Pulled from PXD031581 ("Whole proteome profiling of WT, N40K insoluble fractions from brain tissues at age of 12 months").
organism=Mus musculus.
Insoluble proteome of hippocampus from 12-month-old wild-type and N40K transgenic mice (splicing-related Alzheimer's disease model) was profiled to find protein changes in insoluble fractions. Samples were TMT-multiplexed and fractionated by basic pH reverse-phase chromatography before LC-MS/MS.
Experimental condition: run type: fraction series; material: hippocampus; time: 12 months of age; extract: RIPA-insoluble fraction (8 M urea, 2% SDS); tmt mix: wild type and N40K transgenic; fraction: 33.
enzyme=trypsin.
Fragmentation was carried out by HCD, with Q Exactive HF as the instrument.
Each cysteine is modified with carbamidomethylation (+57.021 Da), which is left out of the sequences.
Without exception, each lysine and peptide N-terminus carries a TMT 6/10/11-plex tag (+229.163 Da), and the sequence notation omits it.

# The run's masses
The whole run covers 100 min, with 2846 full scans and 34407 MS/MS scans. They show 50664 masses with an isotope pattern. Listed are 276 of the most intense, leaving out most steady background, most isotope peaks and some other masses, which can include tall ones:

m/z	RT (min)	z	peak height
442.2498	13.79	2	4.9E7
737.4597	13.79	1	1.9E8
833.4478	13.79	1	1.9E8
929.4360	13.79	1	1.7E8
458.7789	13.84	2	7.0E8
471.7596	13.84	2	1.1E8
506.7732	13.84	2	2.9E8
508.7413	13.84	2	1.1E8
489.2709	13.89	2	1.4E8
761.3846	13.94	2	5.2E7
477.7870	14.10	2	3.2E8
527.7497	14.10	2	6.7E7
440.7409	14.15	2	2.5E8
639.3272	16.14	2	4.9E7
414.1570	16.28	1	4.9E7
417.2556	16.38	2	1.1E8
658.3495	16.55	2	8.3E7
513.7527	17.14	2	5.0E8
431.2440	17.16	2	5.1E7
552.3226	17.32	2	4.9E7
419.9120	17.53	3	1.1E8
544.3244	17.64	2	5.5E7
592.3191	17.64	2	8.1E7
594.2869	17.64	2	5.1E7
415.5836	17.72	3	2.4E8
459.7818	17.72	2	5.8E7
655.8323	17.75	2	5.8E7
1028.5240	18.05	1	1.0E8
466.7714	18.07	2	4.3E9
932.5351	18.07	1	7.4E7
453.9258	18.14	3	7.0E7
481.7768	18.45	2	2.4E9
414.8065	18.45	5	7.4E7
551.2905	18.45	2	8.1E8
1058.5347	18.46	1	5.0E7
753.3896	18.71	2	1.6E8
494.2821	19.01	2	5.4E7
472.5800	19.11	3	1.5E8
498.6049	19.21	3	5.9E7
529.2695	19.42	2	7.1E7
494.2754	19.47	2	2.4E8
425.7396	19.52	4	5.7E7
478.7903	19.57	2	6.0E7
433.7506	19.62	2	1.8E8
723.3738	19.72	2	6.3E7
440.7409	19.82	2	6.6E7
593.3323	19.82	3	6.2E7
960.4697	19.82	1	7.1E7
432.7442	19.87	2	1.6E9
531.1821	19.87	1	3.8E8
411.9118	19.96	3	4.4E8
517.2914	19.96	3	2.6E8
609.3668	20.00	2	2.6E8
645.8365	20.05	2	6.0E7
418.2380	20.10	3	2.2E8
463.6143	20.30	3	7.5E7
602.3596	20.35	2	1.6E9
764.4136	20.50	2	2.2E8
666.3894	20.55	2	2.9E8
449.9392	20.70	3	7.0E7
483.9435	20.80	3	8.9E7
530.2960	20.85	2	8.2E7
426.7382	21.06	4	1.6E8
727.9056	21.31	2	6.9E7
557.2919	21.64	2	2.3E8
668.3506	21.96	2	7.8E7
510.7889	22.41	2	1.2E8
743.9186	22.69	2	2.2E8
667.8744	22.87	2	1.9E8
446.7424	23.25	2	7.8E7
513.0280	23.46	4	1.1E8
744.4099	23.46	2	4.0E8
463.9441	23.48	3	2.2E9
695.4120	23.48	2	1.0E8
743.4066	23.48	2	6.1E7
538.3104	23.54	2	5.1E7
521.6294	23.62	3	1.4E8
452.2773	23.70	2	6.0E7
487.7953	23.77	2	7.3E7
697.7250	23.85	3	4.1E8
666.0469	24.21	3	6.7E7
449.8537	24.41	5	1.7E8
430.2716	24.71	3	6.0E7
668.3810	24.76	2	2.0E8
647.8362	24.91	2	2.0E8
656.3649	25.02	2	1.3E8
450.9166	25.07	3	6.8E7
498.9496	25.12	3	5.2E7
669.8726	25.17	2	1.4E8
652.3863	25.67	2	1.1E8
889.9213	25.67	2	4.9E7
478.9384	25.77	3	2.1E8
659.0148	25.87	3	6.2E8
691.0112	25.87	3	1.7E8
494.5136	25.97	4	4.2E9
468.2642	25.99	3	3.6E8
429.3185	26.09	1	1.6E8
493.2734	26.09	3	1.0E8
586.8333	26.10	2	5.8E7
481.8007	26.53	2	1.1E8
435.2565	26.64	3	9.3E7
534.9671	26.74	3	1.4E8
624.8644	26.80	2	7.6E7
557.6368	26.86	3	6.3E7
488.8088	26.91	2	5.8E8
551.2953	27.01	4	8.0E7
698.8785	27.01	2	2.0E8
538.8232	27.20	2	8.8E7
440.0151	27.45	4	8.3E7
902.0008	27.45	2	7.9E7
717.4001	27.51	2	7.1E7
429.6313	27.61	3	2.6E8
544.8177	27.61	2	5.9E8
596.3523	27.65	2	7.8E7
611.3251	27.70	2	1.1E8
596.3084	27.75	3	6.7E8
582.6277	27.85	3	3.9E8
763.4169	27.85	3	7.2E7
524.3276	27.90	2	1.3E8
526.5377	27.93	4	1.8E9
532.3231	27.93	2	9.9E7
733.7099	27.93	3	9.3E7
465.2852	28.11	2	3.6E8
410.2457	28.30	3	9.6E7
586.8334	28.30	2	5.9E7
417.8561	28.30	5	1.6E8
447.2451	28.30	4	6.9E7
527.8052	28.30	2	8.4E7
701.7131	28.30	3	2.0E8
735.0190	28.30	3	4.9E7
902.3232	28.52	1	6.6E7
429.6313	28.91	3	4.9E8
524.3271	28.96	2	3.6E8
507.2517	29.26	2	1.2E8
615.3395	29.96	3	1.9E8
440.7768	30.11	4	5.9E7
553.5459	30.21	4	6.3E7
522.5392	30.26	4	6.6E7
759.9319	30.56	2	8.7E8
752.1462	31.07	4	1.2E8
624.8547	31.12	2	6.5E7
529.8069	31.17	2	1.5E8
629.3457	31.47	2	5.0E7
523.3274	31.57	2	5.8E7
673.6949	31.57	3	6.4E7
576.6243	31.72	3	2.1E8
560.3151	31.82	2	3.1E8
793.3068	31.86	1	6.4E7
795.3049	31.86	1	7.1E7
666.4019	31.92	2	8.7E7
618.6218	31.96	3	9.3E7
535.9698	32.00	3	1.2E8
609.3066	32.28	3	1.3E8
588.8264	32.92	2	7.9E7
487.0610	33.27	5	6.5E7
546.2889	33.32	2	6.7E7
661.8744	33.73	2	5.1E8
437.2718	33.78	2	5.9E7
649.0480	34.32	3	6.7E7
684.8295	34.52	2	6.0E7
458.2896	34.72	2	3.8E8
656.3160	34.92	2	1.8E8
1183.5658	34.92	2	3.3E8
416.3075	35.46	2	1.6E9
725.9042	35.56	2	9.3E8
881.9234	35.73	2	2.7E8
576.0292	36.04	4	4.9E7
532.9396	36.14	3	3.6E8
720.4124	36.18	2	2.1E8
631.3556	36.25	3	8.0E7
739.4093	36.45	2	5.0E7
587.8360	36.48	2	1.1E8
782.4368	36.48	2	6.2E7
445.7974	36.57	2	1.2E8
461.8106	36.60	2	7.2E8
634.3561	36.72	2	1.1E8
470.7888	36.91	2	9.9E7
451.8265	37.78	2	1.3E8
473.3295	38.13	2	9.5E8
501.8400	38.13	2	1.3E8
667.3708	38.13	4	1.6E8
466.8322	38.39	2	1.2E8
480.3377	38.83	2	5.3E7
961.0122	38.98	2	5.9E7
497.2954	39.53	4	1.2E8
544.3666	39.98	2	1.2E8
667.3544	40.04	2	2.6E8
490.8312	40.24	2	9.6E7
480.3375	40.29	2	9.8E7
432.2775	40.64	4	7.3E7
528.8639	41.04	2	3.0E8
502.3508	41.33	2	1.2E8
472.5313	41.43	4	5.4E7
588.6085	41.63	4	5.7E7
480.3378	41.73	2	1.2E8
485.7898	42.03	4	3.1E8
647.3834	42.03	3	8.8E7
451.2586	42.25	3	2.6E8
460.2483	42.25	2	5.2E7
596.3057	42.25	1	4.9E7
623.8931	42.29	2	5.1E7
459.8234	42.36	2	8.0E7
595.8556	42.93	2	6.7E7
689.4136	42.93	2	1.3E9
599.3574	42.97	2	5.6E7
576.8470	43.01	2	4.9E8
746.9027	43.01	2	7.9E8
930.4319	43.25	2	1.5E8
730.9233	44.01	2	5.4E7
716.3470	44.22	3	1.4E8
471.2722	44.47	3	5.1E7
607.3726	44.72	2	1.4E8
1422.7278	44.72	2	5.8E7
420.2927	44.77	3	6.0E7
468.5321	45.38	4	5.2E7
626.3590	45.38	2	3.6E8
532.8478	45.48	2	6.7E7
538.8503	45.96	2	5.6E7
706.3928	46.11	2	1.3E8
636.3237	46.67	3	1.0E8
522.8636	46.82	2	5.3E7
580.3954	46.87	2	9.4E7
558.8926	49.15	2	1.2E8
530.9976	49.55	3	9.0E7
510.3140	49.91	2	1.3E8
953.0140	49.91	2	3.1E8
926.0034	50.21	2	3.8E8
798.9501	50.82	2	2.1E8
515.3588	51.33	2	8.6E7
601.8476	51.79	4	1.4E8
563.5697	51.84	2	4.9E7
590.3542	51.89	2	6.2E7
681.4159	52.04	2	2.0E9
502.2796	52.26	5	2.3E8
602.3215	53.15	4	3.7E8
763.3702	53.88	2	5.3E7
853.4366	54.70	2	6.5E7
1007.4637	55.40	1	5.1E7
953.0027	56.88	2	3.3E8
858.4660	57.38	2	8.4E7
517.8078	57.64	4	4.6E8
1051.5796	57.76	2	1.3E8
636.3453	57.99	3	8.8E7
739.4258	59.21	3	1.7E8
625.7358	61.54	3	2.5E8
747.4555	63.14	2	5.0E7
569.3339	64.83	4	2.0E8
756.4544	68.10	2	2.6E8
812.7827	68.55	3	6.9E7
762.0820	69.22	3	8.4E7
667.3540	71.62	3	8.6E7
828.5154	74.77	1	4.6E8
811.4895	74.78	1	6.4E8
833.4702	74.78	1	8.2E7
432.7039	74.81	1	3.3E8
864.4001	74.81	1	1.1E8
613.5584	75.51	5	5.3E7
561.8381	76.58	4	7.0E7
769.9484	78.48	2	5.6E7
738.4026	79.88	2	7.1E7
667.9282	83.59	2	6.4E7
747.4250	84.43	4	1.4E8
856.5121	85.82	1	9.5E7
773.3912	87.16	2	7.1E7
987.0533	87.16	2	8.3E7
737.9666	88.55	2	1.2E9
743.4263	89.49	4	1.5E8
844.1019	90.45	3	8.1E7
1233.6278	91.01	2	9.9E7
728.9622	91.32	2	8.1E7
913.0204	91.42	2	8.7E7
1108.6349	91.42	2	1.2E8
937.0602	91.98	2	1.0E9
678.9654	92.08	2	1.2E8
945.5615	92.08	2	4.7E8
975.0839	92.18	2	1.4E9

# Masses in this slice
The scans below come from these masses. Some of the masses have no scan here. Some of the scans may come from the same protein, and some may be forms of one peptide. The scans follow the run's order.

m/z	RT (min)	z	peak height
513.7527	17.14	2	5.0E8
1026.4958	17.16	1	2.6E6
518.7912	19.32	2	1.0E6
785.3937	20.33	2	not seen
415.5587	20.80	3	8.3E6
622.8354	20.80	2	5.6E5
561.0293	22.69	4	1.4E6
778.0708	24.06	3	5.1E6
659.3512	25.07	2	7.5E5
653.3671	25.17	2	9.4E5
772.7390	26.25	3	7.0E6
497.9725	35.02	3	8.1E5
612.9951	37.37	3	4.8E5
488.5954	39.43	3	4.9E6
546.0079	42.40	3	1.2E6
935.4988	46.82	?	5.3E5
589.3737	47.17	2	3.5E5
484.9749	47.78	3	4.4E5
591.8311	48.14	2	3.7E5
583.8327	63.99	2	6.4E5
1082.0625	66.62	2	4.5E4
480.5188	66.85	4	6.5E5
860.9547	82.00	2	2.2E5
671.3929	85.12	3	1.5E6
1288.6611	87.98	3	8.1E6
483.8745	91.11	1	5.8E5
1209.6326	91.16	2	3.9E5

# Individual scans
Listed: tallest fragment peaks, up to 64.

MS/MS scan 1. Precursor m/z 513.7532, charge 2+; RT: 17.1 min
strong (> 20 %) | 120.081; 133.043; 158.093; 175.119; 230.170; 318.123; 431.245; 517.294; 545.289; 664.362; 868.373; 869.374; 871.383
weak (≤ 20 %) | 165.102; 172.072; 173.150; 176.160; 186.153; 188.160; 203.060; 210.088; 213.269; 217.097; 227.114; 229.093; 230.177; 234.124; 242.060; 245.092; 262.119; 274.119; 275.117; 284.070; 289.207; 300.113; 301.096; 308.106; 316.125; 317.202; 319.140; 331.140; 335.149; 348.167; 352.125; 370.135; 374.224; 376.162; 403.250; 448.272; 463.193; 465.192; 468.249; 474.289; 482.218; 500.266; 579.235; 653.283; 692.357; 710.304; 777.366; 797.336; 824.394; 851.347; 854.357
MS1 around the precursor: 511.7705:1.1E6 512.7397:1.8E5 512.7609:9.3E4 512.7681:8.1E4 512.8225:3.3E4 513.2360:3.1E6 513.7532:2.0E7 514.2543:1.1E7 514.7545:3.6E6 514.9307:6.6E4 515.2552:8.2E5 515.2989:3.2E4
Matched peaks: 120.08 is F immonium, 133.04 is C(cam) immonium, 158.09 is y1-NH3, 172.07 is int. GN, 175.12 is y1, 229.09 is int. GGN, 230.17 is cleaved tag, 234.12 is int. NF-CO, 262.12 is int. NF, 289.21 is a1, 308.11 is int. FC, 317.20 is b1, 318.12 is y2-NH3, 319.14 is int. GNF, 335.15 is y2, 374.22 is b2, 376.16 is int. GGNF, 403.25 is a3, 431.25 is b3, 465.19 is y3-NH3, 482.22 is y3, 517.29 is a4, 545.29 is b4, 579.24 is y4-NH3, 653.28 is y5, 664.36 is a5, 692.36 is b5, 710.30 is y6
Possible sequences:
1. SGGNFCR (confidence 0.99)
From: Glutamate receptor ionotropic, NMDA 2B (Grin2b, Q01097)

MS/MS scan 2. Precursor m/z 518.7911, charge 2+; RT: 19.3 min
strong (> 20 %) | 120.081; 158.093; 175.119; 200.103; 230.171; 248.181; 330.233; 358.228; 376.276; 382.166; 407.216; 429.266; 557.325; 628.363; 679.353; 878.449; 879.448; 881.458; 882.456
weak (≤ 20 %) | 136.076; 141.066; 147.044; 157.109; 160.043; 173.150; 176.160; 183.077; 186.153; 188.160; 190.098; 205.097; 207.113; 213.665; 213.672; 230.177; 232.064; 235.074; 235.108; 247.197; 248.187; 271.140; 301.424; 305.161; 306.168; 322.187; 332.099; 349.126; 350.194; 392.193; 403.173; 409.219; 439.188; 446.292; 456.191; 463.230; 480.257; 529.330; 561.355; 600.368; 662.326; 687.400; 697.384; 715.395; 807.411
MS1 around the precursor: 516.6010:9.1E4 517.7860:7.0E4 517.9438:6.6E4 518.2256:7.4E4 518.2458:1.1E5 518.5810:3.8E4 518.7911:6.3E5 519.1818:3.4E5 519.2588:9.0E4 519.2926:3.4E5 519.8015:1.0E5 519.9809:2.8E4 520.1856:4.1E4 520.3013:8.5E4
Matched peaks: 120.08 is F immonium, 157.11 is y1-H2O, 158.09 is y1-NH3, 175.12 is y1, 230.17 is cleaved tag, 271.14 is int. AQA, 305.16 is y2-NH3, 322.19 is y2, 330.23 is a1, 358.23 is b1, 392.19 is y3-NH3, 409.22 is y3, 429.27 is b2, 463.23 is y4-NH3, 480.26 is y4, 529.33 is a3, 557.33 is b3, 600.37 is a4, 628.36 is b4, 662.33 is y6-NH3, 679.35 is y6, 687.40 is a5, 697.38 is b5-H2O, 715.40 is b5
Possible sequences:
1. QAQASFR (confidence 0.99)
From: Vacuolar ATPase assembly protein VMA22 (Vma22, Q8VE99)

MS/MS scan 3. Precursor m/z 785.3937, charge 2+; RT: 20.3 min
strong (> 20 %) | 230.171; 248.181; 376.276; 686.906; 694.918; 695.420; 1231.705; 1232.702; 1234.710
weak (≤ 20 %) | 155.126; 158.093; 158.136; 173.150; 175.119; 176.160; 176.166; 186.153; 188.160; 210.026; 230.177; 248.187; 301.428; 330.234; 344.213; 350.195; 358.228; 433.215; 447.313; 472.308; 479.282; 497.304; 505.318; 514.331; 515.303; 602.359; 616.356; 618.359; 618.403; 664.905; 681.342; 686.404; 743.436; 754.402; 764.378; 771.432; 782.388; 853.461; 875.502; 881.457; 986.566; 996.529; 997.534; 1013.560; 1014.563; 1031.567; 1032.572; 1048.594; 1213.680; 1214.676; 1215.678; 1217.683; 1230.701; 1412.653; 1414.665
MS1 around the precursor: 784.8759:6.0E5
Matched peaks: 158.09 is y1-NH3, 175.12 is y1, 230.17 is cleaved tag, 344.21 is b1, 433.22 is y4, 479.28 is a2, 681.34 is b4, 764.38 is b5-H2O, 782.39 is b5, 853.46 is a6, 881.46 is b6
Possible sequences:
1. NYSSTVAGQNSGR (confidence 0.80)
From: Glutamate receptor ionotropic, NMDA 2B (Grin2b, Q01097), if the peptide is right

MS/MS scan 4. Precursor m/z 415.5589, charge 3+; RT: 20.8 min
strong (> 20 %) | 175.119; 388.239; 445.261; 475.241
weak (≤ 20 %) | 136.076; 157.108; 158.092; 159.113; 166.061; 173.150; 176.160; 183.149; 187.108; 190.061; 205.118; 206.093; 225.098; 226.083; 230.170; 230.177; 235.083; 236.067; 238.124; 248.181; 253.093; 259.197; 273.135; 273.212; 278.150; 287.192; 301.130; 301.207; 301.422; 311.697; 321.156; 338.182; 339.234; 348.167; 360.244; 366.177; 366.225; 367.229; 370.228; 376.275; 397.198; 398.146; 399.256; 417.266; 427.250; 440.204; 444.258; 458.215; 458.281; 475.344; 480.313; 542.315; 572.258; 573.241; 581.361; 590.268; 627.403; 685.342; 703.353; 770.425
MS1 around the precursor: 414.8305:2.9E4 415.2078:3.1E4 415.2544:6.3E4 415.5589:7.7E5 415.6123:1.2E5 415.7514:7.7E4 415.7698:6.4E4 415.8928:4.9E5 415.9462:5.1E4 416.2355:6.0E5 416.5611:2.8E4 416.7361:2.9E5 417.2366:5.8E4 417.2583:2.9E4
Matched peaks: 136.08 is Y immonium, 157.11 is y1-H2O, 158.09 is y1-NH3, 175.12 is y1, 225.10 is int. DH-CO, 230.17 is cleaved tag, 238.12 is y3++, 253.09 is int. DH, 273.14 is int. HY-CO, 273.21 is a1, 301.13 is int. HY, 301.21 is b1, 321.16 is y2-NH3, 338.18 is y2, 360.24 is a2, 366.18 is int. IDH, 370.23 is b2-H2O, 388.24 is b2, 417.27 is a3, 427.25 is b3-H2O, 445.26 is b3, 458.22 is y3-NH3, 475.24 is y3, 542.32 is b4, 572.26 is y4-H2O, 573.24 is y4-NH3, 590.27 is y4, 685.34 is y5-H2O, 703.35 is y5, 770.43 is b6
Possible sequences:
1. ASGPIDHYR (confidence 0.99)
From: Tenascin-R (Tnr, Q8BYI9)

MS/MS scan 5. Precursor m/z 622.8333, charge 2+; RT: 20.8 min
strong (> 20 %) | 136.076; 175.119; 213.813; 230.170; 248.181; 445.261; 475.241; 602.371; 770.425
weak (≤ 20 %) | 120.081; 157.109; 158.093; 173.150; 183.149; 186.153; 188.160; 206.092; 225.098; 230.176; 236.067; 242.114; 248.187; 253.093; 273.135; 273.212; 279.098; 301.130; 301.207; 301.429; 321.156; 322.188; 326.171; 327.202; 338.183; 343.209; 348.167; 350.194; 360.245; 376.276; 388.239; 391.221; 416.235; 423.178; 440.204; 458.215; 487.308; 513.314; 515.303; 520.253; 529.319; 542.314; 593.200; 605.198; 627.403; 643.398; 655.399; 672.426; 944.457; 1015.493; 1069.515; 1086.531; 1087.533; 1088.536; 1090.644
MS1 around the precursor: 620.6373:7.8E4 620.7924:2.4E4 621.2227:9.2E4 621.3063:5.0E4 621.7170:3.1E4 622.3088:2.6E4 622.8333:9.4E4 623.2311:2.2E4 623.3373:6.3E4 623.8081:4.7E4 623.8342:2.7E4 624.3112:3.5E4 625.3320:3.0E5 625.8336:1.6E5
Same neutral mass as scan 4, at another charge and at about the same time. Recurring here: scan 4's b1, b2, b3, b4, b6, y1, y2 and y3.
Matched peaks: 136.08 is Y immonium, 157.11 is y1-H2O, 158.09 is y1-NH3, 175.12 is y1, 225.10 is int. DH-CO, 230.17 is cleaved tag, 242.11 is int. SGP, 253.09 is int. DH, 273.14 is int. HY-CO, 273.21 is a1, 301.13 is int. HY, 301.21 is b1, 321.16 is y2-NH3, 326.17 is int. PID, 338.18 is y2, 360.25 is a2, 388.24 is b2, 445.26 is b3, 458.22 is y3-NH3, 475.24 is y3, 542.31 is b4, 627.40 is a5, 655.40 is b5, 770.43 is b6, 944.46 is y8
Possible sequences:
1. ASGPIDHYR (confidence 0.99)
From: Tenascin-R (Tnr, Q8BYI9)

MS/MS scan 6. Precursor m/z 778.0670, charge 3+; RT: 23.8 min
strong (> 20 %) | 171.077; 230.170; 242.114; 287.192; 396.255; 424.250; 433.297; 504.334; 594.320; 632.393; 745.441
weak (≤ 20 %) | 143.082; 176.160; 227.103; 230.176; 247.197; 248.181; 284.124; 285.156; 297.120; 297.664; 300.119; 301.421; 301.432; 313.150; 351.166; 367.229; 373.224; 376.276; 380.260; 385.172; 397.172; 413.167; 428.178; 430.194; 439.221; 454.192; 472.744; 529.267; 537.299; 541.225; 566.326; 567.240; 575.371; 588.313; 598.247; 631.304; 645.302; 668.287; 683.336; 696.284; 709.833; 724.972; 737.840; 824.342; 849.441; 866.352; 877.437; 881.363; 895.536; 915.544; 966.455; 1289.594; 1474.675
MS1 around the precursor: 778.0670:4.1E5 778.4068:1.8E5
Matched peaks: 143.08 is int. AA, 171.08 is int. P[Oxidation]G, 227.10 is int. P[Oxidation]P[Oxidation], 230.17 is cleaved tag, 242.11 is int. P[Oxidation]GA, 284.12 is int. P[Oxidation]GP[Oxidation], 287.19 is b1, 297.66 is b4++, 300.12 is int. P[Oxidation]GE, 313.15 is int. P[Oxidation]GAA, 373.22 is y6++, 376.28 is y1, 396.26 is a2, 397.17 is int. P[Oxidation]GP[Oxidation]P[Oxidation], 413.17 is int. P[Oxidation]P[Oxidation]GE, 424.25 is b2, 428.18 is int. P[Oxidation]GEQ, 433.30 is y2, 439.22 is b7++, 454.19 is int. P[Oxidation]GP[Oxidation]P[Oxidation]G, 504.33 is y3, 537.30 is b3, 541.23 is int. P[Oxidation]P[Oxidation]GEQ, 566.33 is a4, 567.24 is int. P[Oxidation]GP[Oxidation]P[Oxidation]GP[Oxidation], 575.37 is y4, 594.32 is b4, 598.25 is int. P[Oxidation]P[Oxidation]GEQG, 632.39 is y5, 645.30 is b11++, 737.84 is b13++, 745.44 is y6, 849.44 is a7, 877.44 is b7, 915.54 is y8, 1289.59 is b11, 1474.68 is b13
Possible sequences:
1. GHP[Oxidation]GP[Oxidation]P[Oxidation]GP[Oxidation]P[Oxidation]GEQGLP[Oxidation]GAAGK (confidence 0.75)
From: Collagen alpha-1(V) chain (Col5a1, O88207) (or a close relative), if the peptide is right

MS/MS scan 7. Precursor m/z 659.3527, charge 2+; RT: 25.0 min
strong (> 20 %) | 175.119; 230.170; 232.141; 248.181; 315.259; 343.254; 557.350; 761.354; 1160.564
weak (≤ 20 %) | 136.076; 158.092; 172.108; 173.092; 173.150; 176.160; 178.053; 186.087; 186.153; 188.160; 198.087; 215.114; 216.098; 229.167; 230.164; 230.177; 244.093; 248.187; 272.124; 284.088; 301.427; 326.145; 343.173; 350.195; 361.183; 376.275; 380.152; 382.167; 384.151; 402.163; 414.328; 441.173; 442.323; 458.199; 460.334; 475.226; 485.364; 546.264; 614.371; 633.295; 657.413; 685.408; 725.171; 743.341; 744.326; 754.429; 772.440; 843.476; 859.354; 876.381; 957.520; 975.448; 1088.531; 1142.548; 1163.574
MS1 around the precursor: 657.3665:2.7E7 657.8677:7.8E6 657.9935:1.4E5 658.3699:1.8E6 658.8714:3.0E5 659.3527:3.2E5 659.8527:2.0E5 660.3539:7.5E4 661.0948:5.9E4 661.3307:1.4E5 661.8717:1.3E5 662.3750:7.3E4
Matched peaks: 158.09 is y1-NH3, 175.12 is y1, 186.09 is int. AN, 198.09 is int. GAS-H2O, 215.11 is y2-NH3, 216.10 is int. GAS, 230.17 is cleaved tag, 232.14 is y2, 244.09 is int. NE, 272.12 is int. VN[Deamidated]G, 315.26 is a1, 343.17 is y3-H2O, 343.25 is b1, 361.18 is y3, 402.16 is int. SANE, 414.33 is a2, 442.32 is b2, 458.20 is y4-NH3, 475.23 is y4, 546.26 is y5, 557.35 is b3, 614.37 is b4, 633.30 is y6, 657.41 is a5, 685.41 is b5, 743.34 is y8-H2O, 744.33 is y8-NH3, 754.43 is b6-H2O, 761.35 is y8, 772.44 is b6, 843.48 is b7, 859.35 is y9-NH3, 876.38 is y9, 957.52 is b8, 975.45 is y10
Possible sequences:
1. LVN[Deamidated]GASANEGR (confidence 0.99)
From: Galectin-3-binding protein (Lgals3bp, Q07797)

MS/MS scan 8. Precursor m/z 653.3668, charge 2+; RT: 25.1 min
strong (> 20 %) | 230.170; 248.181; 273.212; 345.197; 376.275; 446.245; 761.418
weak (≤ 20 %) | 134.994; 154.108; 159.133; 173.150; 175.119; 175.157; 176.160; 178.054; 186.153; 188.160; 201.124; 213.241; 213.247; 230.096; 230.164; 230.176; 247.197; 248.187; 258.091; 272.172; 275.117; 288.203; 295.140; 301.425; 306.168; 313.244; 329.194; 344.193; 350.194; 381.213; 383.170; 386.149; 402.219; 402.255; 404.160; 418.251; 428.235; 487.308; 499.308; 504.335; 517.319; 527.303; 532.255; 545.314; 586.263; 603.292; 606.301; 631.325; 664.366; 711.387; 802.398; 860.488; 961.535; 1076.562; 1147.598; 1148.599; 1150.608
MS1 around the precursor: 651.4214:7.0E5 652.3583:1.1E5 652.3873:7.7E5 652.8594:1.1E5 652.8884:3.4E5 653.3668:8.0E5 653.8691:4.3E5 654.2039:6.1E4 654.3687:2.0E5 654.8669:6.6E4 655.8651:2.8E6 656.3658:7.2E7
Matched peaks: 201.12 is int. TV, 230.10 is int. PC-CO, 230.17 is cleaved tag, 258.09 is int. PC, 345.20 is b1, 376.28 is y1, 381.21 is y4++, 386.15 is int. PCQ, 418.25 is a2, 428.24 is b2-H2O, 446.25 is b2, 487.31 is y2-NH3, 504.34 is y2, 517.32 is a3, 527.30 is b3-H2O, 545.31 is b3, 664.37 is y3, 761.42 is y4, 802.40 is b5, 860.49 is y5, 961.54 is y6
Possible sequences:
1. N[Deamidated]TVPCQK (confidence 0.99)
From: Glutamate receptor ionotropic, NMDA 2B (Grin2b, Q01097)

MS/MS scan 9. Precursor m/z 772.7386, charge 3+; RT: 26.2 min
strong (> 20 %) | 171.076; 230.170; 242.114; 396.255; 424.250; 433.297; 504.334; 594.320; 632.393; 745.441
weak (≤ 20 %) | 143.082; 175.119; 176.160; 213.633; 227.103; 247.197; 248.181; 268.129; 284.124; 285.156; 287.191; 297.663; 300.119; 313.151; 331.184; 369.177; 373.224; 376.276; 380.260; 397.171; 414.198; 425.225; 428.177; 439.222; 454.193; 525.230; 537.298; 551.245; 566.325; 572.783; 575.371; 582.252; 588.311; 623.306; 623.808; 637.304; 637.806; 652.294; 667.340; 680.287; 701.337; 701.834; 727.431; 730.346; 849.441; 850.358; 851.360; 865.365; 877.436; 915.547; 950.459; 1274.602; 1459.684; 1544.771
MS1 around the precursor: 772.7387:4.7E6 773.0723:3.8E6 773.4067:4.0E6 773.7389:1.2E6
Matched peaks: 143.08 is int. AA, 171.08 is int. P[Oxidation]G, 227.10 is int. P[Oxidation]P[Oxidation], 230.17 is cleaved tag, 242.11 is int. P[Oxidation]GA, 268.13 is int. P[Oxidation]GP, 284.12 is int. P[Oxidation]GP[Oxidation], 287.19 is b1, 297.66 is b4++, 300.12 is int. P[Oxidation]GE, 313.15 is int. P[Oxidation]GAA, 373.22 is y6++, 376.28 is y1, 396.26 is a2, 397.17 is int. P[Oxidation]GP[Oxidation]P[Oxidation], 424.25 is b2, 428.18 is int. P[Oxidation]GEQ, 433.30 is y2, 439.22 is b7++, 454.19 is int. P[Oxidation]GP[Oxidation]P[Oxidation]G, 504.33 is y3, 525.23 is int. PP[Oxidation]GEQ, 537.30 is b3, 551.25 is int. P[Oxidation]GP[Oxidation]P[Oxidation]GP, 566.33 is a4, 572.78 is b10++, 575.37 is y4, 582.25 is int. PP[Oxidation]GEQG, 594.32 is b4, 632.39 is y5, 637.30 is b11++, 637.81 is b11++ 13C, 701.34 is b12++, 701.83 is b12++ 13C, 745.44 is y6, 849.44 is a7, 877.44 is b7, 915.55 is y8
Possible sequences:
1. GHP[Oxidation]GP[Oxidation]P[Oxidation]GPP[Oxidation]GEQGLP[Oxidation]GAAGK (confidence 0.70)
From: Collagen alpha-1(V) chain (Col5a1, O88207) (or a close relative), if the peptide is right

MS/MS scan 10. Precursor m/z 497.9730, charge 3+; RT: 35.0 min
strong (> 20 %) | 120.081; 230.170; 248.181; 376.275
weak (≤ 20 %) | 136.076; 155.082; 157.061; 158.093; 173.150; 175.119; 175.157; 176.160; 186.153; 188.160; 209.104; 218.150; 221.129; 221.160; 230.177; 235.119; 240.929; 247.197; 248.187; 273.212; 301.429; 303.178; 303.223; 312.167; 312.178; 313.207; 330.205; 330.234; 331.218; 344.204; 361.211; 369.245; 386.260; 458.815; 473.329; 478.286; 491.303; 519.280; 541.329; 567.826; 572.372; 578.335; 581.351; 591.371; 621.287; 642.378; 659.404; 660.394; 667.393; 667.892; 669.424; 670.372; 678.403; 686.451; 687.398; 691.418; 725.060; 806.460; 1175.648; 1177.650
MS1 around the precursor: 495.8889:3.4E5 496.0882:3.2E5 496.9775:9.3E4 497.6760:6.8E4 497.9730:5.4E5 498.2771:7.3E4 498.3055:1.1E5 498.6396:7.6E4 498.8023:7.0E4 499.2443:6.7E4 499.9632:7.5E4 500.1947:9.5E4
Matched peaks: 120.08 is F immonium, 230.17 is cleaved tag, 303.22 is a1, 331.22 is b1, 376.28 is y1, 478.29 is b2, 572.37 is y3-NH3, 581.35 is y8++, 591.37 is b3, 660.39 is b4-H2O, 669.42 is y4-NH3, 678.40 is b4, 686.45 is y4, 806.46 is b5
Possible sequences:
1. TFLSQPGRK (confidence 0.90)
From: G patch domain-containing protein 2-like (Gpatch2l, Q6PE65)

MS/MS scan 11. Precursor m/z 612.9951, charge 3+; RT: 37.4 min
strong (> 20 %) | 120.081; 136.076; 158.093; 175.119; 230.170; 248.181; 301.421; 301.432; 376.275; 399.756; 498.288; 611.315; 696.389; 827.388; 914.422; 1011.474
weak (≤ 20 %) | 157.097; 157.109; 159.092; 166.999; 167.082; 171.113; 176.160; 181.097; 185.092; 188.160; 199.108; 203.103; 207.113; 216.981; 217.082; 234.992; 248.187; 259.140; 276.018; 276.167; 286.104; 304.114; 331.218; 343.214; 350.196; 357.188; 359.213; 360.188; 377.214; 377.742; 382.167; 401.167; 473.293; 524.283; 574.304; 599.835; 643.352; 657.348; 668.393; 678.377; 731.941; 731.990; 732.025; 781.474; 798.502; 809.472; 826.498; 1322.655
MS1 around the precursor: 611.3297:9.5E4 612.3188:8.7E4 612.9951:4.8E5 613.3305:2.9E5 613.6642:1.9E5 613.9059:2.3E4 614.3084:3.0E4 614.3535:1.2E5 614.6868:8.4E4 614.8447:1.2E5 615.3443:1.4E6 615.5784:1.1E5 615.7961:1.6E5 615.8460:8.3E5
Matched peaks: 120.08 is F immonium, 157.10 is int. PS-CO, 157.11 is y1-H2O, 158.09 is y1-NH3, 167.08 is int. PS-H2O, 171.11 is int. PT-CO, 175.12 is y1, 181.10 is int. PT-H2O, 185.09 is int. PS, 199.11 is int. PT, 203.10 is int. TT, 217.08 is int. SE, 230.17 is cleaved tag, 259.14 is y2-NH3, 276.17 is y2, 286.10 is int. SSE-H2O, 304.11 is int. SSE, 331.22 is a1, 359.21 is b1, 360.19 is y3-NH3, 377.21 is y3, 401.17 is int. PSSE, 498.29 is b2-NH3, 524.28 is y4, 611.32 is y5, 657.35 is b10++, 696.39 is b4-NH3, 798.50 is a5, 809.47 is b5-NH3, 826.50 is b5, 827.39 is y7, 914.42 is y8, 1011.47 is y9, 1322.66 is y12
Possible sequences:
1. ERPTLPSSESFTTR (confidence 0.99)
From: Nuclear receptor coactivator 2 (Ncoa2, Q61026)

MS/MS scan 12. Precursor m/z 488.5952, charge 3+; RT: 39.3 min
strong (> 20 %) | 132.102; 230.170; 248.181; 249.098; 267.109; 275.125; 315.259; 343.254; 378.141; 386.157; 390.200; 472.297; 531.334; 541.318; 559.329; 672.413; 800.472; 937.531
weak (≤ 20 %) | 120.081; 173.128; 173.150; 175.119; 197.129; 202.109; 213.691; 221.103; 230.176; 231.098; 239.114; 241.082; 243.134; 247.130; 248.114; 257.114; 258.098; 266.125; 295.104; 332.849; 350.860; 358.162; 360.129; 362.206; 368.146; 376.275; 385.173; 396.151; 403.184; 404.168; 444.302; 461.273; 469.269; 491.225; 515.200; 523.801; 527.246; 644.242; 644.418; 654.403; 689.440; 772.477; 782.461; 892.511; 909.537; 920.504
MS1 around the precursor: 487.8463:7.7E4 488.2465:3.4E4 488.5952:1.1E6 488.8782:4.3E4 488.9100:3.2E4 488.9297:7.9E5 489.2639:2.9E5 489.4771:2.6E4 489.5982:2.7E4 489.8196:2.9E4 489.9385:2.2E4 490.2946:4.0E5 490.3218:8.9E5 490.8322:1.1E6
Matched peaks: 132.10 is y1, 230.17 is cleaved tag, 239.11 is int. HE-CO, 243.13 is y2-H2O, 247.13 is int. HH-CO, 249.10 is int. HE-H2O, 266.13 is int. QH, 267.11 is int. HE, 275.13 is int. HH, 315.26 is a1, 343.25 is b1, 378.14 is int. HEE-H2O, 386.16 is int. HHE-H2O, 396.15 is int. HEE, 403.18 is int. QHH, 404.17 is int. HHE, 444.30 is a2, 469.27 is b6++, 472.30 is b2, 527.25 is y4, 531.33 is a3, 541.32 is b3-H2O, 559.33 is b3, 644.42 is a4, 654.40 is b4-H2O, 672.41 is b4, 772.48 is a5, 782.46 is b5-H2O, 800.47 is b5, 909.54 is a6, 920.50 is b6-NH3, 937.53 is b6
Possible sequences:
1. LESLQHHEEL (confidence 0.99)
From: ATP-dependent 6-phosphofructokinase, platelet type (Pfkp, Q9WUA3)

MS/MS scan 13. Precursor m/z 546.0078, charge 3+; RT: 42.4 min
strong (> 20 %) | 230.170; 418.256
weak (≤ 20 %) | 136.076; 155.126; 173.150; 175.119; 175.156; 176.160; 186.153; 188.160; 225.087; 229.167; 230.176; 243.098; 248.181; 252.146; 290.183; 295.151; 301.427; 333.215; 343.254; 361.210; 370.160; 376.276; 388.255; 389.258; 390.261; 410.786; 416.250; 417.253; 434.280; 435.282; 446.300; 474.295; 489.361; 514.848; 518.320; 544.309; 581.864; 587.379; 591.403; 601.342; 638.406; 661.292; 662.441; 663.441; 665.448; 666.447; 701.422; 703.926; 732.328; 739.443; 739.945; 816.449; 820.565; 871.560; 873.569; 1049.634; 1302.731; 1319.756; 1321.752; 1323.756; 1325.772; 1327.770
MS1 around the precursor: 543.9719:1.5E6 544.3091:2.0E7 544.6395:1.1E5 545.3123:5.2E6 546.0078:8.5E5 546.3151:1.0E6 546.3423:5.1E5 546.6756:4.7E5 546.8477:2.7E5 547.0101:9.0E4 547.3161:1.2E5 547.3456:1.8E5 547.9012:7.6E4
Matched peaks: 230.17 is cleaved tag, 333.22 is a1, 361.21 is b1, 376.28 is y1, 410.79 is y3++, 446.30 is a2, 474.30 is b2, 581.86 is y6++, 587.38 is b3, 638.41 is y7++, 701.42 is b4, 816.45 is b5, 820.57 is y3, 1049.63 is y5
Possible sequences:
1. MLLNDSKK (confidence 0.99)
From: Dedicator of cytokinesis protein 3 (Dock3, Q8CIQ7)

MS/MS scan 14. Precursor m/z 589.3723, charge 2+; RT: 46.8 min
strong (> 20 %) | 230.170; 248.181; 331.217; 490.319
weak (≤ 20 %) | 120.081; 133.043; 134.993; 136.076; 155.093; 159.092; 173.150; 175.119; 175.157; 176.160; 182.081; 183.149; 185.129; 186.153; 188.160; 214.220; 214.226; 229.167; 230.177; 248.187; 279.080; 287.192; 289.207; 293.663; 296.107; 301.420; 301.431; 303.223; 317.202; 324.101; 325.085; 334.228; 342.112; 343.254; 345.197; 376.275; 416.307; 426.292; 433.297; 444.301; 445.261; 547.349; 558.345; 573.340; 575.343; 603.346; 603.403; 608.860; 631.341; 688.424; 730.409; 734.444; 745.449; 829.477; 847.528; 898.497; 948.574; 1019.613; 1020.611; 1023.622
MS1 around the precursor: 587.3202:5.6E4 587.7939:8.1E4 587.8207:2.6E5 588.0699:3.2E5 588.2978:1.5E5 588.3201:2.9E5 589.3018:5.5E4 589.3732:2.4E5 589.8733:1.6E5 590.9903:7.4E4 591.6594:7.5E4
Matched peaks: 230.17 is cleaved tag, 303.22 is a1, 331.22 is b1, 376.28 is y1, 416.31 is a2, 426.29 is b2-H2O, 433.30 is y2, 444.30 is b2, 490.32 is y3, 547.35 is a3, 575.34 is b3, 603.40 is y4, 688.42 is b4, 734.44 is y5, 745.45 is b5, 847.53 is y6
Possible sequences:
1. TIMIGGK (confidence 0.99)
From: Glycogen phosphorylase, muscle form (Pygm, Q9WUB3)

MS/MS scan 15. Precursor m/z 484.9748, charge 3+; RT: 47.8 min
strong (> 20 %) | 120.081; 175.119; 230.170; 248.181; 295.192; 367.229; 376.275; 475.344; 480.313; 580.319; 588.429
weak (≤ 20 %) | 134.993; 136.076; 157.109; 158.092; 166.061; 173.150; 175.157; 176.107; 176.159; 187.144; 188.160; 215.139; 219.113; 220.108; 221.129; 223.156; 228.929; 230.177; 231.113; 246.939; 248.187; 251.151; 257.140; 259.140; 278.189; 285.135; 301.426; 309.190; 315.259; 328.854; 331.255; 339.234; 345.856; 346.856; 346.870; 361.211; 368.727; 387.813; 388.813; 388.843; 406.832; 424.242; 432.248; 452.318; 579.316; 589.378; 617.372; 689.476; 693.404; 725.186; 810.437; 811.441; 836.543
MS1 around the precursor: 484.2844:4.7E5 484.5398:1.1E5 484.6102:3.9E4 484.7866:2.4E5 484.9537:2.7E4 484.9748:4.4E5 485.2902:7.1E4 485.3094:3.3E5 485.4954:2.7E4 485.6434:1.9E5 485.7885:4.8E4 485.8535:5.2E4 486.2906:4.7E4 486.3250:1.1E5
Matched peaks: 120.08 is F immonium, 187.14 is int. TL-CO, 215.14 is int. TL, 223.16 is int. LH-CO, 230.17 is cleaved tag, 251.15 is int. LH, 257.14 is int. HF-CO, 285.14 is int. HF, 309.19 is b3++, 339.23 is a1, 367.23 is b1, 376.28 is y1, 424.24 is b5-H2O++, 452.32 is a2, 475.34 is y2, 480.31 is b2, 588.43 is y3, 589.38 is a3, 617.37 is b3, 689.48 is y4, 836.54 is y5
Possible sequences:
1. HLHFTLVK (confidence 0.99)
From: Glycogen phosphorylase, muscle form (Pygm, Q9WUB3) (or a close relative)

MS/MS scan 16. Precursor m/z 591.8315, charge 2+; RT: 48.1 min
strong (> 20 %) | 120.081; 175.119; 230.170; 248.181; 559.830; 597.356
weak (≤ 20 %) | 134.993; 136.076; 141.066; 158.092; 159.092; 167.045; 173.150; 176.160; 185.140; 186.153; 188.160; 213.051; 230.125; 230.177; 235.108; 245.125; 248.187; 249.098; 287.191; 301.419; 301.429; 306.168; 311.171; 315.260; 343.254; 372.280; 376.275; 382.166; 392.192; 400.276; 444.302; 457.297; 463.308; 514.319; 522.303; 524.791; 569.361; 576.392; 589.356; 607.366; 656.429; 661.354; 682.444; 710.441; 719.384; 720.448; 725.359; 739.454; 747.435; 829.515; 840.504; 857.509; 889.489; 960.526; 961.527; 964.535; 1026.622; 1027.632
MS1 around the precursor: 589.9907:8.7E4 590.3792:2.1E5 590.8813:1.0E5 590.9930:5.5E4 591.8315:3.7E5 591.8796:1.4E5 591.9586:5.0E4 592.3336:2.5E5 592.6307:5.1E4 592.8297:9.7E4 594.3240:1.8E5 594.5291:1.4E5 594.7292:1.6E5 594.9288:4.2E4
Matched peaks: 120.08 is F immonium, 158.09 is y1-NH3, 175.12 is y1, 230.17 is cleaved tag, 245.13 is y2-NH3, 287.19 is b1, 372.28 is a2, 392.19 is y7++, 400.28 is b2, 457.30 is b3, 514.32 is b4, 522.30 is y4, 559.83 is precursor-CH4SO++, 597.36 is b5-CH4SO, 661.35 is b5, 710.44 is b6-CH4SO, 719.38 is y7-CH4SO, 857.51 is b7-CH4SO
Possible sequences:
1. GLGGM[Oxidation]LFSR (confidence 0.99)
From: DDHD domain containing 1 (Ddhd1, F8WIJ5)

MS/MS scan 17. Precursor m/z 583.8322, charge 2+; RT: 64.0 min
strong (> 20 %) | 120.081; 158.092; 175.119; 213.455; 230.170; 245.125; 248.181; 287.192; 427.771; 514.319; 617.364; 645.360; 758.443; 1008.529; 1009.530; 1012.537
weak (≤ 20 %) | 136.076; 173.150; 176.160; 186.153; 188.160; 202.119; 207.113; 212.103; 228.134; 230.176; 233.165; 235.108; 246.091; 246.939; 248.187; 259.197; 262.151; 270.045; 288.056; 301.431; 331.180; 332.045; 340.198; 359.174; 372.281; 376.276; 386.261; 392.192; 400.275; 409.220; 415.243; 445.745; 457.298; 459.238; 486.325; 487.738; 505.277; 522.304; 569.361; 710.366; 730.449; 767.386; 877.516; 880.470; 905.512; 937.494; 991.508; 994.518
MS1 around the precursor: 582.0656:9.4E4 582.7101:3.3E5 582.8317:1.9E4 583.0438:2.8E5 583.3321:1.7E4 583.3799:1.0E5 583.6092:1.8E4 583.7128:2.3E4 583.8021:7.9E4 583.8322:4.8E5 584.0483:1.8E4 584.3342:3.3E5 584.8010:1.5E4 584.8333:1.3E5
Against scan 16, the neutral mass is about 16.00 Da lighter. Shared peaks include scan 16's b1, b2, b3, b4, y1 and y4. Moved by the same mass: that scan's b5 to 645.36.
Matched peaks: 120.08 is F immonium, 158.09 is y1-NH3, 175.12 is y1, 207.11 is int. FS-CO, 228.13 is int. LGG, 230.17 is cleaved tag, 235.11 is int. FS, 245.13 is y2-NH3, 246.09 is int. GGM, 259.20 is a1, 262.15 is y2, 287.19 is b1, 359.17 is int. LGGM, 372.28 is a2, 392.19 is y3-NH3, 400.28 is b2, 409.22 is y3, 457.30 is b3, 486.33 is a4, 505.28 is y4-NH3, 514.32 is b4, 522.30 is y4, 617.36 is a5, 645.36 is b5, 710.37 is y6, 730.45 is a6, 758.44 is b6, 767.39 is y7, 877.52 is a7, 880.47 is y8, 905.51 is b7
Possible sequences:
1. GLGGMLFSR (confidence 0.99)
From: DDHD domain containing 1 (Ddhd1, F8WIJ5)

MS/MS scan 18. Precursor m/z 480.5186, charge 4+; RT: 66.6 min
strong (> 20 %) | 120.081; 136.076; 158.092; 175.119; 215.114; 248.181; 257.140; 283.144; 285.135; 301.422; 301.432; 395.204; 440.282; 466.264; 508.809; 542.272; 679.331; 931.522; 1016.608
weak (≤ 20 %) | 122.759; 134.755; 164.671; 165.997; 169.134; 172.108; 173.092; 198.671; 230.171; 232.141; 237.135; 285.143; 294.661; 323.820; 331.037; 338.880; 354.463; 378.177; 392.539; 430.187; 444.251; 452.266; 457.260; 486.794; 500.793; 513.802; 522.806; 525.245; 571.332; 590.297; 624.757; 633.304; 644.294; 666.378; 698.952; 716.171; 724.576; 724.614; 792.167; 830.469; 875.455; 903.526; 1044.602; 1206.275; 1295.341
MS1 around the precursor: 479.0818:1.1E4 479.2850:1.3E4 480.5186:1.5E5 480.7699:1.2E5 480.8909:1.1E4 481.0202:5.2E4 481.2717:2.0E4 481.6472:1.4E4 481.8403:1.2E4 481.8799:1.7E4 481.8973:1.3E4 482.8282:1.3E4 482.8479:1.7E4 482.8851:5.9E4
Matched peaks: 120.08 is F immonium, 136.08 is Y immonium, 158.09 is y1-NH3, 175.12 is y1, 215.11 is y2-NH3, 230.17 is cleaved tag, 232.14 is y2, 237.14 is int. VH, 257.14 is int. HF-CO, 285.14 is int. HF, 378.18 is y3-NH3, 395.20 is y3, 440.28 is b2-NH3, 457.26 is b6-H2O++, 466.26 is b6++, 513.80 is b7-H2O++, 522.81 is b7++, 525.25 is y4-NH3, 542.27 is y4, 571.33 is b8++, 666.38 is b4-NH3, 679.33 is y5, 830.47 is b5, 875.46 is y7, 903.53 is a6, 931.52 is b6, 1016.61 is a7, 1044.60 is b7
Possible sequences:
1. ARPEFTLPVHFYGR (confidence 0.99)
From: Glycogen phosphorylase, muscle form (Pygm, Q9WUB3)

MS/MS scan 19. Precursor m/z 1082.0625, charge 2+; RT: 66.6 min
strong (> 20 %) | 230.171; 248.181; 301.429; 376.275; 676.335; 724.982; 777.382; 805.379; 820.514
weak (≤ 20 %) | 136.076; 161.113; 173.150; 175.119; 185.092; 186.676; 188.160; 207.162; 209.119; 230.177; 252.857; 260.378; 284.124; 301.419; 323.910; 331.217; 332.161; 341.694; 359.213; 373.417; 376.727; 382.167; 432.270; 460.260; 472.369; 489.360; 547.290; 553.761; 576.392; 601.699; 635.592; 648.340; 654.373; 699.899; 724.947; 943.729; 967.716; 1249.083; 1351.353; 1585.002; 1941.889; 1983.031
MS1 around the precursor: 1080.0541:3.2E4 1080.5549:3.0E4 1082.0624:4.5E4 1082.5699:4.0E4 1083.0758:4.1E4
Matched peaks: 230.17 is cleaved tag, 284.12 is int. PAD, 331.22 is a1, 332.16 is int. PFS, 359.21 is b1, 376.28 is y1, 432.27 is a2, 460.26 is b2, 489.36 is y2, 547.29 is b3, 576.39 is y3, 648.34 is a4, 676.34 is b4, 777.38 is a5, 805.38 is b5, 820.51 is y5
Possible sequences:
1. ETSEEPSAPADPFSLK (confidence 0.99)
From: Ankyrin repeat domain-containing protein 27 (Ankrd27, Q3UMR0)

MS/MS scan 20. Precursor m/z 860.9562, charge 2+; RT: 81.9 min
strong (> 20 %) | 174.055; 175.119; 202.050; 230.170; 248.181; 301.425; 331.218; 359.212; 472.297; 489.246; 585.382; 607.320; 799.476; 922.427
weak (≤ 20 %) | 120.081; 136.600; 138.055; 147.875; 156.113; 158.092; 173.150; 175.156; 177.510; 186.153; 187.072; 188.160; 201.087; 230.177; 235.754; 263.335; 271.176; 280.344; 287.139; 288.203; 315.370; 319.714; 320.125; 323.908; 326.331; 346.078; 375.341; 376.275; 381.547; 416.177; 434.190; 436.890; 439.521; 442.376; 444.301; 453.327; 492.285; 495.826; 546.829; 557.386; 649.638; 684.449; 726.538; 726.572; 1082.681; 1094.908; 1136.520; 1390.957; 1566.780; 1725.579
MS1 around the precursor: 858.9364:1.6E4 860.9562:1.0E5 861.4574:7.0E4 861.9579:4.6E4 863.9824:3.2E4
Matched peaks: 158.09 is y1-NH3, 175.12 is y1, 187.07 is int. DA, 201.09 is int. AE, 230.17 is cleaved tag, 271.18 is y2-NH3, 288.20 is y2, 320.13 is int. TW[Dioxidation], 331.22 is a1, 359.21 is b1, 444.30 is a2, 472.30 is b2, 489.25 is y3-NH3, 557.39 is a3, 585.38 is b3, 607.32 is y4, 684.45 is b4, 799.48 is b5, 922.43 is y7, 1136.52 is y9
Possible sequences:
1. ELIVDAEDTW[Dioxidation]IR (confidence 0.90)
From: Tenascin-R (Tnr, Q8BYI9)

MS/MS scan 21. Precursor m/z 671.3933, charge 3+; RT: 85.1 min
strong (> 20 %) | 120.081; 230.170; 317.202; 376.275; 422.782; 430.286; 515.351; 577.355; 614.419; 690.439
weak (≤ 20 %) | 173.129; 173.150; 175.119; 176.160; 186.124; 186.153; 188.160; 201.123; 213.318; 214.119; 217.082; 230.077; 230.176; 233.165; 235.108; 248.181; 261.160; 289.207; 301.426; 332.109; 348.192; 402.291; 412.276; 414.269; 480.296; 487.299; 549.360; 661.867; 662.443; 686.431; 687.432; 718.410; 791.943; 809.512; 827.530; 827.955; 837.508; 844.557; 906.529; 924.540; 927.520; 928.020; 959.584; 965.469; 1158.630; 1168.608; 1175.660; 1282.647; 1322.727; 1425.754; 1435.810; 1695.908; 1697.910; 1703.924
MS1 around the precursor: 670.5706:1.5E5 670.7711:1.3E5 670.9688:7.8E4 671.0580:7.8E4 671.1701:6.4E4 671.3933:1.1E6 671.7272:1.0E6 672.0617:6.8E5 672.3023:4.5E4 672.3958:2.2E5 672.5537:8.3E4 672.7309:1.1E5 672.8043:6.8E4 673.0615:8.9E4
Matched peaks: 120.08 is F immonium, 186.12 is int. NV-CO, 214.12 is int. NV, 217.08 is int. SE, 230.08 is int. DN, 230.17 is cleaved tag, 233.17 is int. LF-CO, 235.11 is int. FS, 261.16 is int. LF, 289.21 is a1, 317.20 is b1, 332.11 is int. SED, 348.19 is int. LFS, 376.28 is y1, 402.29 is a2, 412.28 is b2-H2O, 414.27 is y5-NH3++, 422.78 is y5++, 430.29 is b2, 480.30 is y6++, 515.35 is y2-NH3, 549.36 is a3, 577.36 is b3, 614.42 is y3-NH3, 661.87 is y9++, 662.44 is a4, 690.44 is b4, 718.41 is y10++, 791.94 is y11++, 809.51 is a5, 827.53 is y5-NH3, 837.51 is b5, 844.56 is y5, 906.53 is b6-H2O, 924.54 is b6, 959.58 is y6, 1158.63 is y8-NH3, 1168.61 is b8, 1175.66 is y8, 1282.65 is b9, 1322.73 is y9, 1435.81 is y10
Possible sequences:
1. SLFLFSEDNVVRK (confidence 0.99)
From: Voltage-dependent P/Q-type calcium channel subunit alpha-1A (Cacna1a, P97445)

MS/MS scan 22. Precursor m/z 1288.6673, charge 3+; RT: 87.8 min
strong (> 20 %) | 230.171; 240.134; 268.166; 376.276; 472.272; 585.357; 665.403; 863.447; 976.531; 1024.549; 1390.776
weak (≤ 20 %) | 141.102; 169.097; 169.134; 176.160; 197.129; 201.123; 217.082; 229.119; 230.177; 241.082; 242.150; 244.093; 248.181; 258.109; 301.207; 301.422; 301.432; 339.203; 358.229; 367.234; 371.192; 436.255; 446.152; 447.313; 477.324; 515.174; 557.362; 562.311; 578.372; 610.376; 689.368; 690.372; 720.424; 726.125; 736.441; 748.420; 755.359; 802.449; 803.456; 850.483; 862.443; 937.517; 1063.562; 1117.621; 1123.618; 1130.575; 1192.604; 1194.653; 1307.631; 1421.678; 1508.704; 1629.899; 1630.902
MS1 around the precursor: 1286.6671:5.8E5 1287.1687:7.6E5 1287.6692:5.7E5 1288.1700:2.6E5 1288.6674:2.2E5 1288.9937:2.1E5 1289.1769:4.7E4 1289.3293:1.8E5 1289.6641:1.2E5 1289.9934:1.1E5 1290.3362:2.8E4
Matched peaks: 141.10 is int. PA-CO, 169.10 is int. PA, 169.13 is int. PV-CO, 197.13 is int. PV, 201.12 is int. IS, 217.08 is int. SE, 229.12 is int. DI, 230.17 is cleaved tag, 240.13 is int. PAA, 242.15 is int. LQ, 244.09 is int. DQ, 258.11 is int. QE, 268.17 is int. APV, 301.21 is b1, 339.20 is int. AAPV, 358.23 is b2, 367.23 is int. PVAV, 371.19 is int. LQE, 376.28 is y1, 436.26 is int. PAAPV, 446.15 is int. SEDN, 472.27 is b3, 477.32 is y2, 557.36 is a4, 562.31 is y9++, 578.37 is y3, 585.36 is b4, 665.40 is y4, 720.42 is a5, 736.44 is y5, 748.42 is b5, 850.48 is y6, 863.45 is b6, 937.52 is y7, 976.53 is b7, 1024.55 is y8, 1063.56 is b8, 1123.62 is y9, 1192.60 is b9, 1194.65 is y10, 1307.63 is b10, 1390.78 is y12, 1421.68 is b11, 1508.70 is b12, 1629.90 is y15, 1630.90 is y15 13C
Possible sequences:
1. AGNLYDISEDNSLQELDQPAAPVAVSSNASTTK (confidence 0.90)
From: Glutamate receptor ionotropic, NMDA 2B (Grin2b, Q01097)

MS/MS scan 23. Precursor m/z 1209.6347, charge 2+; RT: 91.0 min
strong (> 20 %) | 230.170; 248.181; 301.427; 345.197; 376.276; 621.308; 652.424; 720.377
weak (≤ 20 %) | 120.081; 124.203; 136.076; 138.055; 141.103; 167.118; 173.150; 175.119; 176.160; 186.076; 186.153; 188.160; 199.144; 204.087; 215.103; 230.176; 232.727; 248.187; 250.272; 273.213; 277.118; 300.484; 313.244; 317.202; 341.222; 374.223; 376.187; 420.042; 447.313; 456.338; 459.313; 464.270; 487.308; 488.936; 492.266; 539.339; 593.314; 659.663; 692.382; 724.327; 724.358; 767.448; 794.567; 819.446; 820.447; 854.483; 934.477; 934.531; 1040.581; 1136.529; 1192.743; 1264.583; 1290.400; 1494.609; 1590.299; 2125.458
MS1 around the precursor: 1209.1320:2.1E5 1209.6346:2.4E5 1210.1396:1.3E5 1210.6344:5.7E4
Matched peaks: 120.08 is F immonium, 136.08 is Y immonium, 199.14 is int. VV, 215.10 is int. VD, 230.17 is cleaved tag, 277.12 is int. FE, 317.20 is a1, 345.20 is b1, 376.19 is int. FEV, 376.28 is y1, 464.27 is a2, 492.27 is b2, 539.34 is y2, 593.31 is a3, 621.31 is b3, 652.42 is y3, 692.38 is a4, 720.38 is b4, 767.45 is y4, 819.45 is b5, 820.45 is b5 13C, 854.48 is y5, 934.48 is b6, 1040.58 is y7, 1136.53 is b8, 1264.58 is b9
Possible sequences:
1. DFEVVDSDQISVSDLYK at M+1 (confidence 0.99)
From: Dedicator of cytokinesis protein 3 (Dock3, Q8CIQ7)

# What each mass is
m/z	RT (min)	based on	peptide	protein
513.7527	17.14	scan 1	SGGNFCR	Grin2b
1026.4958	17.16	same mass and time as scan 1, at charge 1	SGGNFCR	Grin2b
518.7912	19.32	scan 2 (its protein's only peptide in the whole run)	QAQASFR	Vma22 (rests on one peptide)
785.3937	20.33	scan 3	NYSSTVAGQNSGR (uncertain)	Grin2b, if the peptide is right
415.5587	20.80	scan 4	ASGPIDHYR	Tnr
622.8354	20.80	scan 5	ASGPIDHYR	Tnr
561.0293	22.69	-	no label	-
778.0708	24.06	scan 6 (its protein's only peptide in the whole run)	GHP[Oxidation]GP[Oxidation]P[Oxidation]GP[Oxidation]P[Oxidation]GEQGLP[Oxidation]GAAGK (uncertain)	Col5a1 (or a close relative), if the peptide is right (rests on one peptide)
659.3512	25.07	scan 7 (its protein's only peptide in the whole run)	LVN[Deamidated]GASANEGR	Lgals3bp (rests on one peptide)
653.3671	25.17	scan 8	N[Deamidated]TVPCQK	Grin2b
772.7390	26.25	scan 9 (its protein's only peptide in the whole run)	GHP[Oxidation]GP[Oxidation]P[Oxidation]GPP[Oxidation]GEQGLP[Oxidation]GAAGK (uncertain)	Col5a1 (or a close relative), if the peptide is right (rests on one peptide)
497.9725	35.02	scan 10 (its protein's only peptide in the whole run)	TFLSQPGRK	Gpatch2l (rests on one peptide)
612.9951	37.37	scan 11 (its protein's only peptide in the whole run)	ERPTLPSSESFTTR	Ncoa2 (rests on one peptide)
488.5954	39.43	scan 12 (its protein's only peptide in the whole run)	LESLQHHEEL	Pfkp (rests on one peptide)
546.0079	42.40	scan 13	MLLNDSKK	Dock3
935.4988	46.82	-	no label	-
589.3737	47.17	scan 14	TIMIGGK	Pygm
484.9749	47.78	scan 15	HLHFTLVK	Pygm (or a close relative)
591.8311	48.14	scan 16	GLGGM[Oxidation]LFSR	Ddhd1
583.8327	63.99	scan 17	GLGGMLFSR	Ddhd1
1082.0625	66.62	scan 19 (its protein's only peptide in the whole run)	ETSEEPSAPADPFSLK	Ankrd27 (rests on one peptide)
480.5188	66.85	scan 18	ARPEFTLPVHFYGR	Pygm
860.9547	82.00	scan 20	ELIVDAEDTW[Dioxidation]IR	Tnr
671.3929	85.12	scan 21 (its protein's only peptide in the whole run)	SLFLFSEDNVVRK	Cacna1a (rests on one peptide)
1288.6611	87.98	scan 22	AGNLYDISEDNSLQELDQPAAPVAVSSNASTTK	Grin2b
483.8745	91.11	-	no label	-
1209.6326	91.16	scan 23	DFEVVDSDQISVSDLYK at M+1	Dock3

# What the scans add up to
- Scans 1, 8 and 22: 3 peptides of Glutamate receptor ionotropic, NMDA 2B (Grin2b, Q01097). These scans cover residues 432-438, 1210-1216 and 1248-1280 of its 1482 residues. Scan 3 may belong here too.
- Scans 4, 5 and 20: 2 peptides of Tenascin-R (Tnr, Q8BYI9). These scans cover residues 709-717 and 1084-1095 of its 1358 residues.
- Scans 13 and 23: 2 peptides of Dedicator of cytokinesis protein 3 (Dock3, Q8CIQ7). These scans cover residues 166-182 and 299-306 of its 2027 residues.
- Scans 14, 15 and 18: 3 peptides of Glycogen phosphorylase, muscle form (Pygm, Q9WUB3). These scans cover residues 35-42, 193-206 and 603-609 of its 842 residues. 1 of the peptides could also come from a close relative.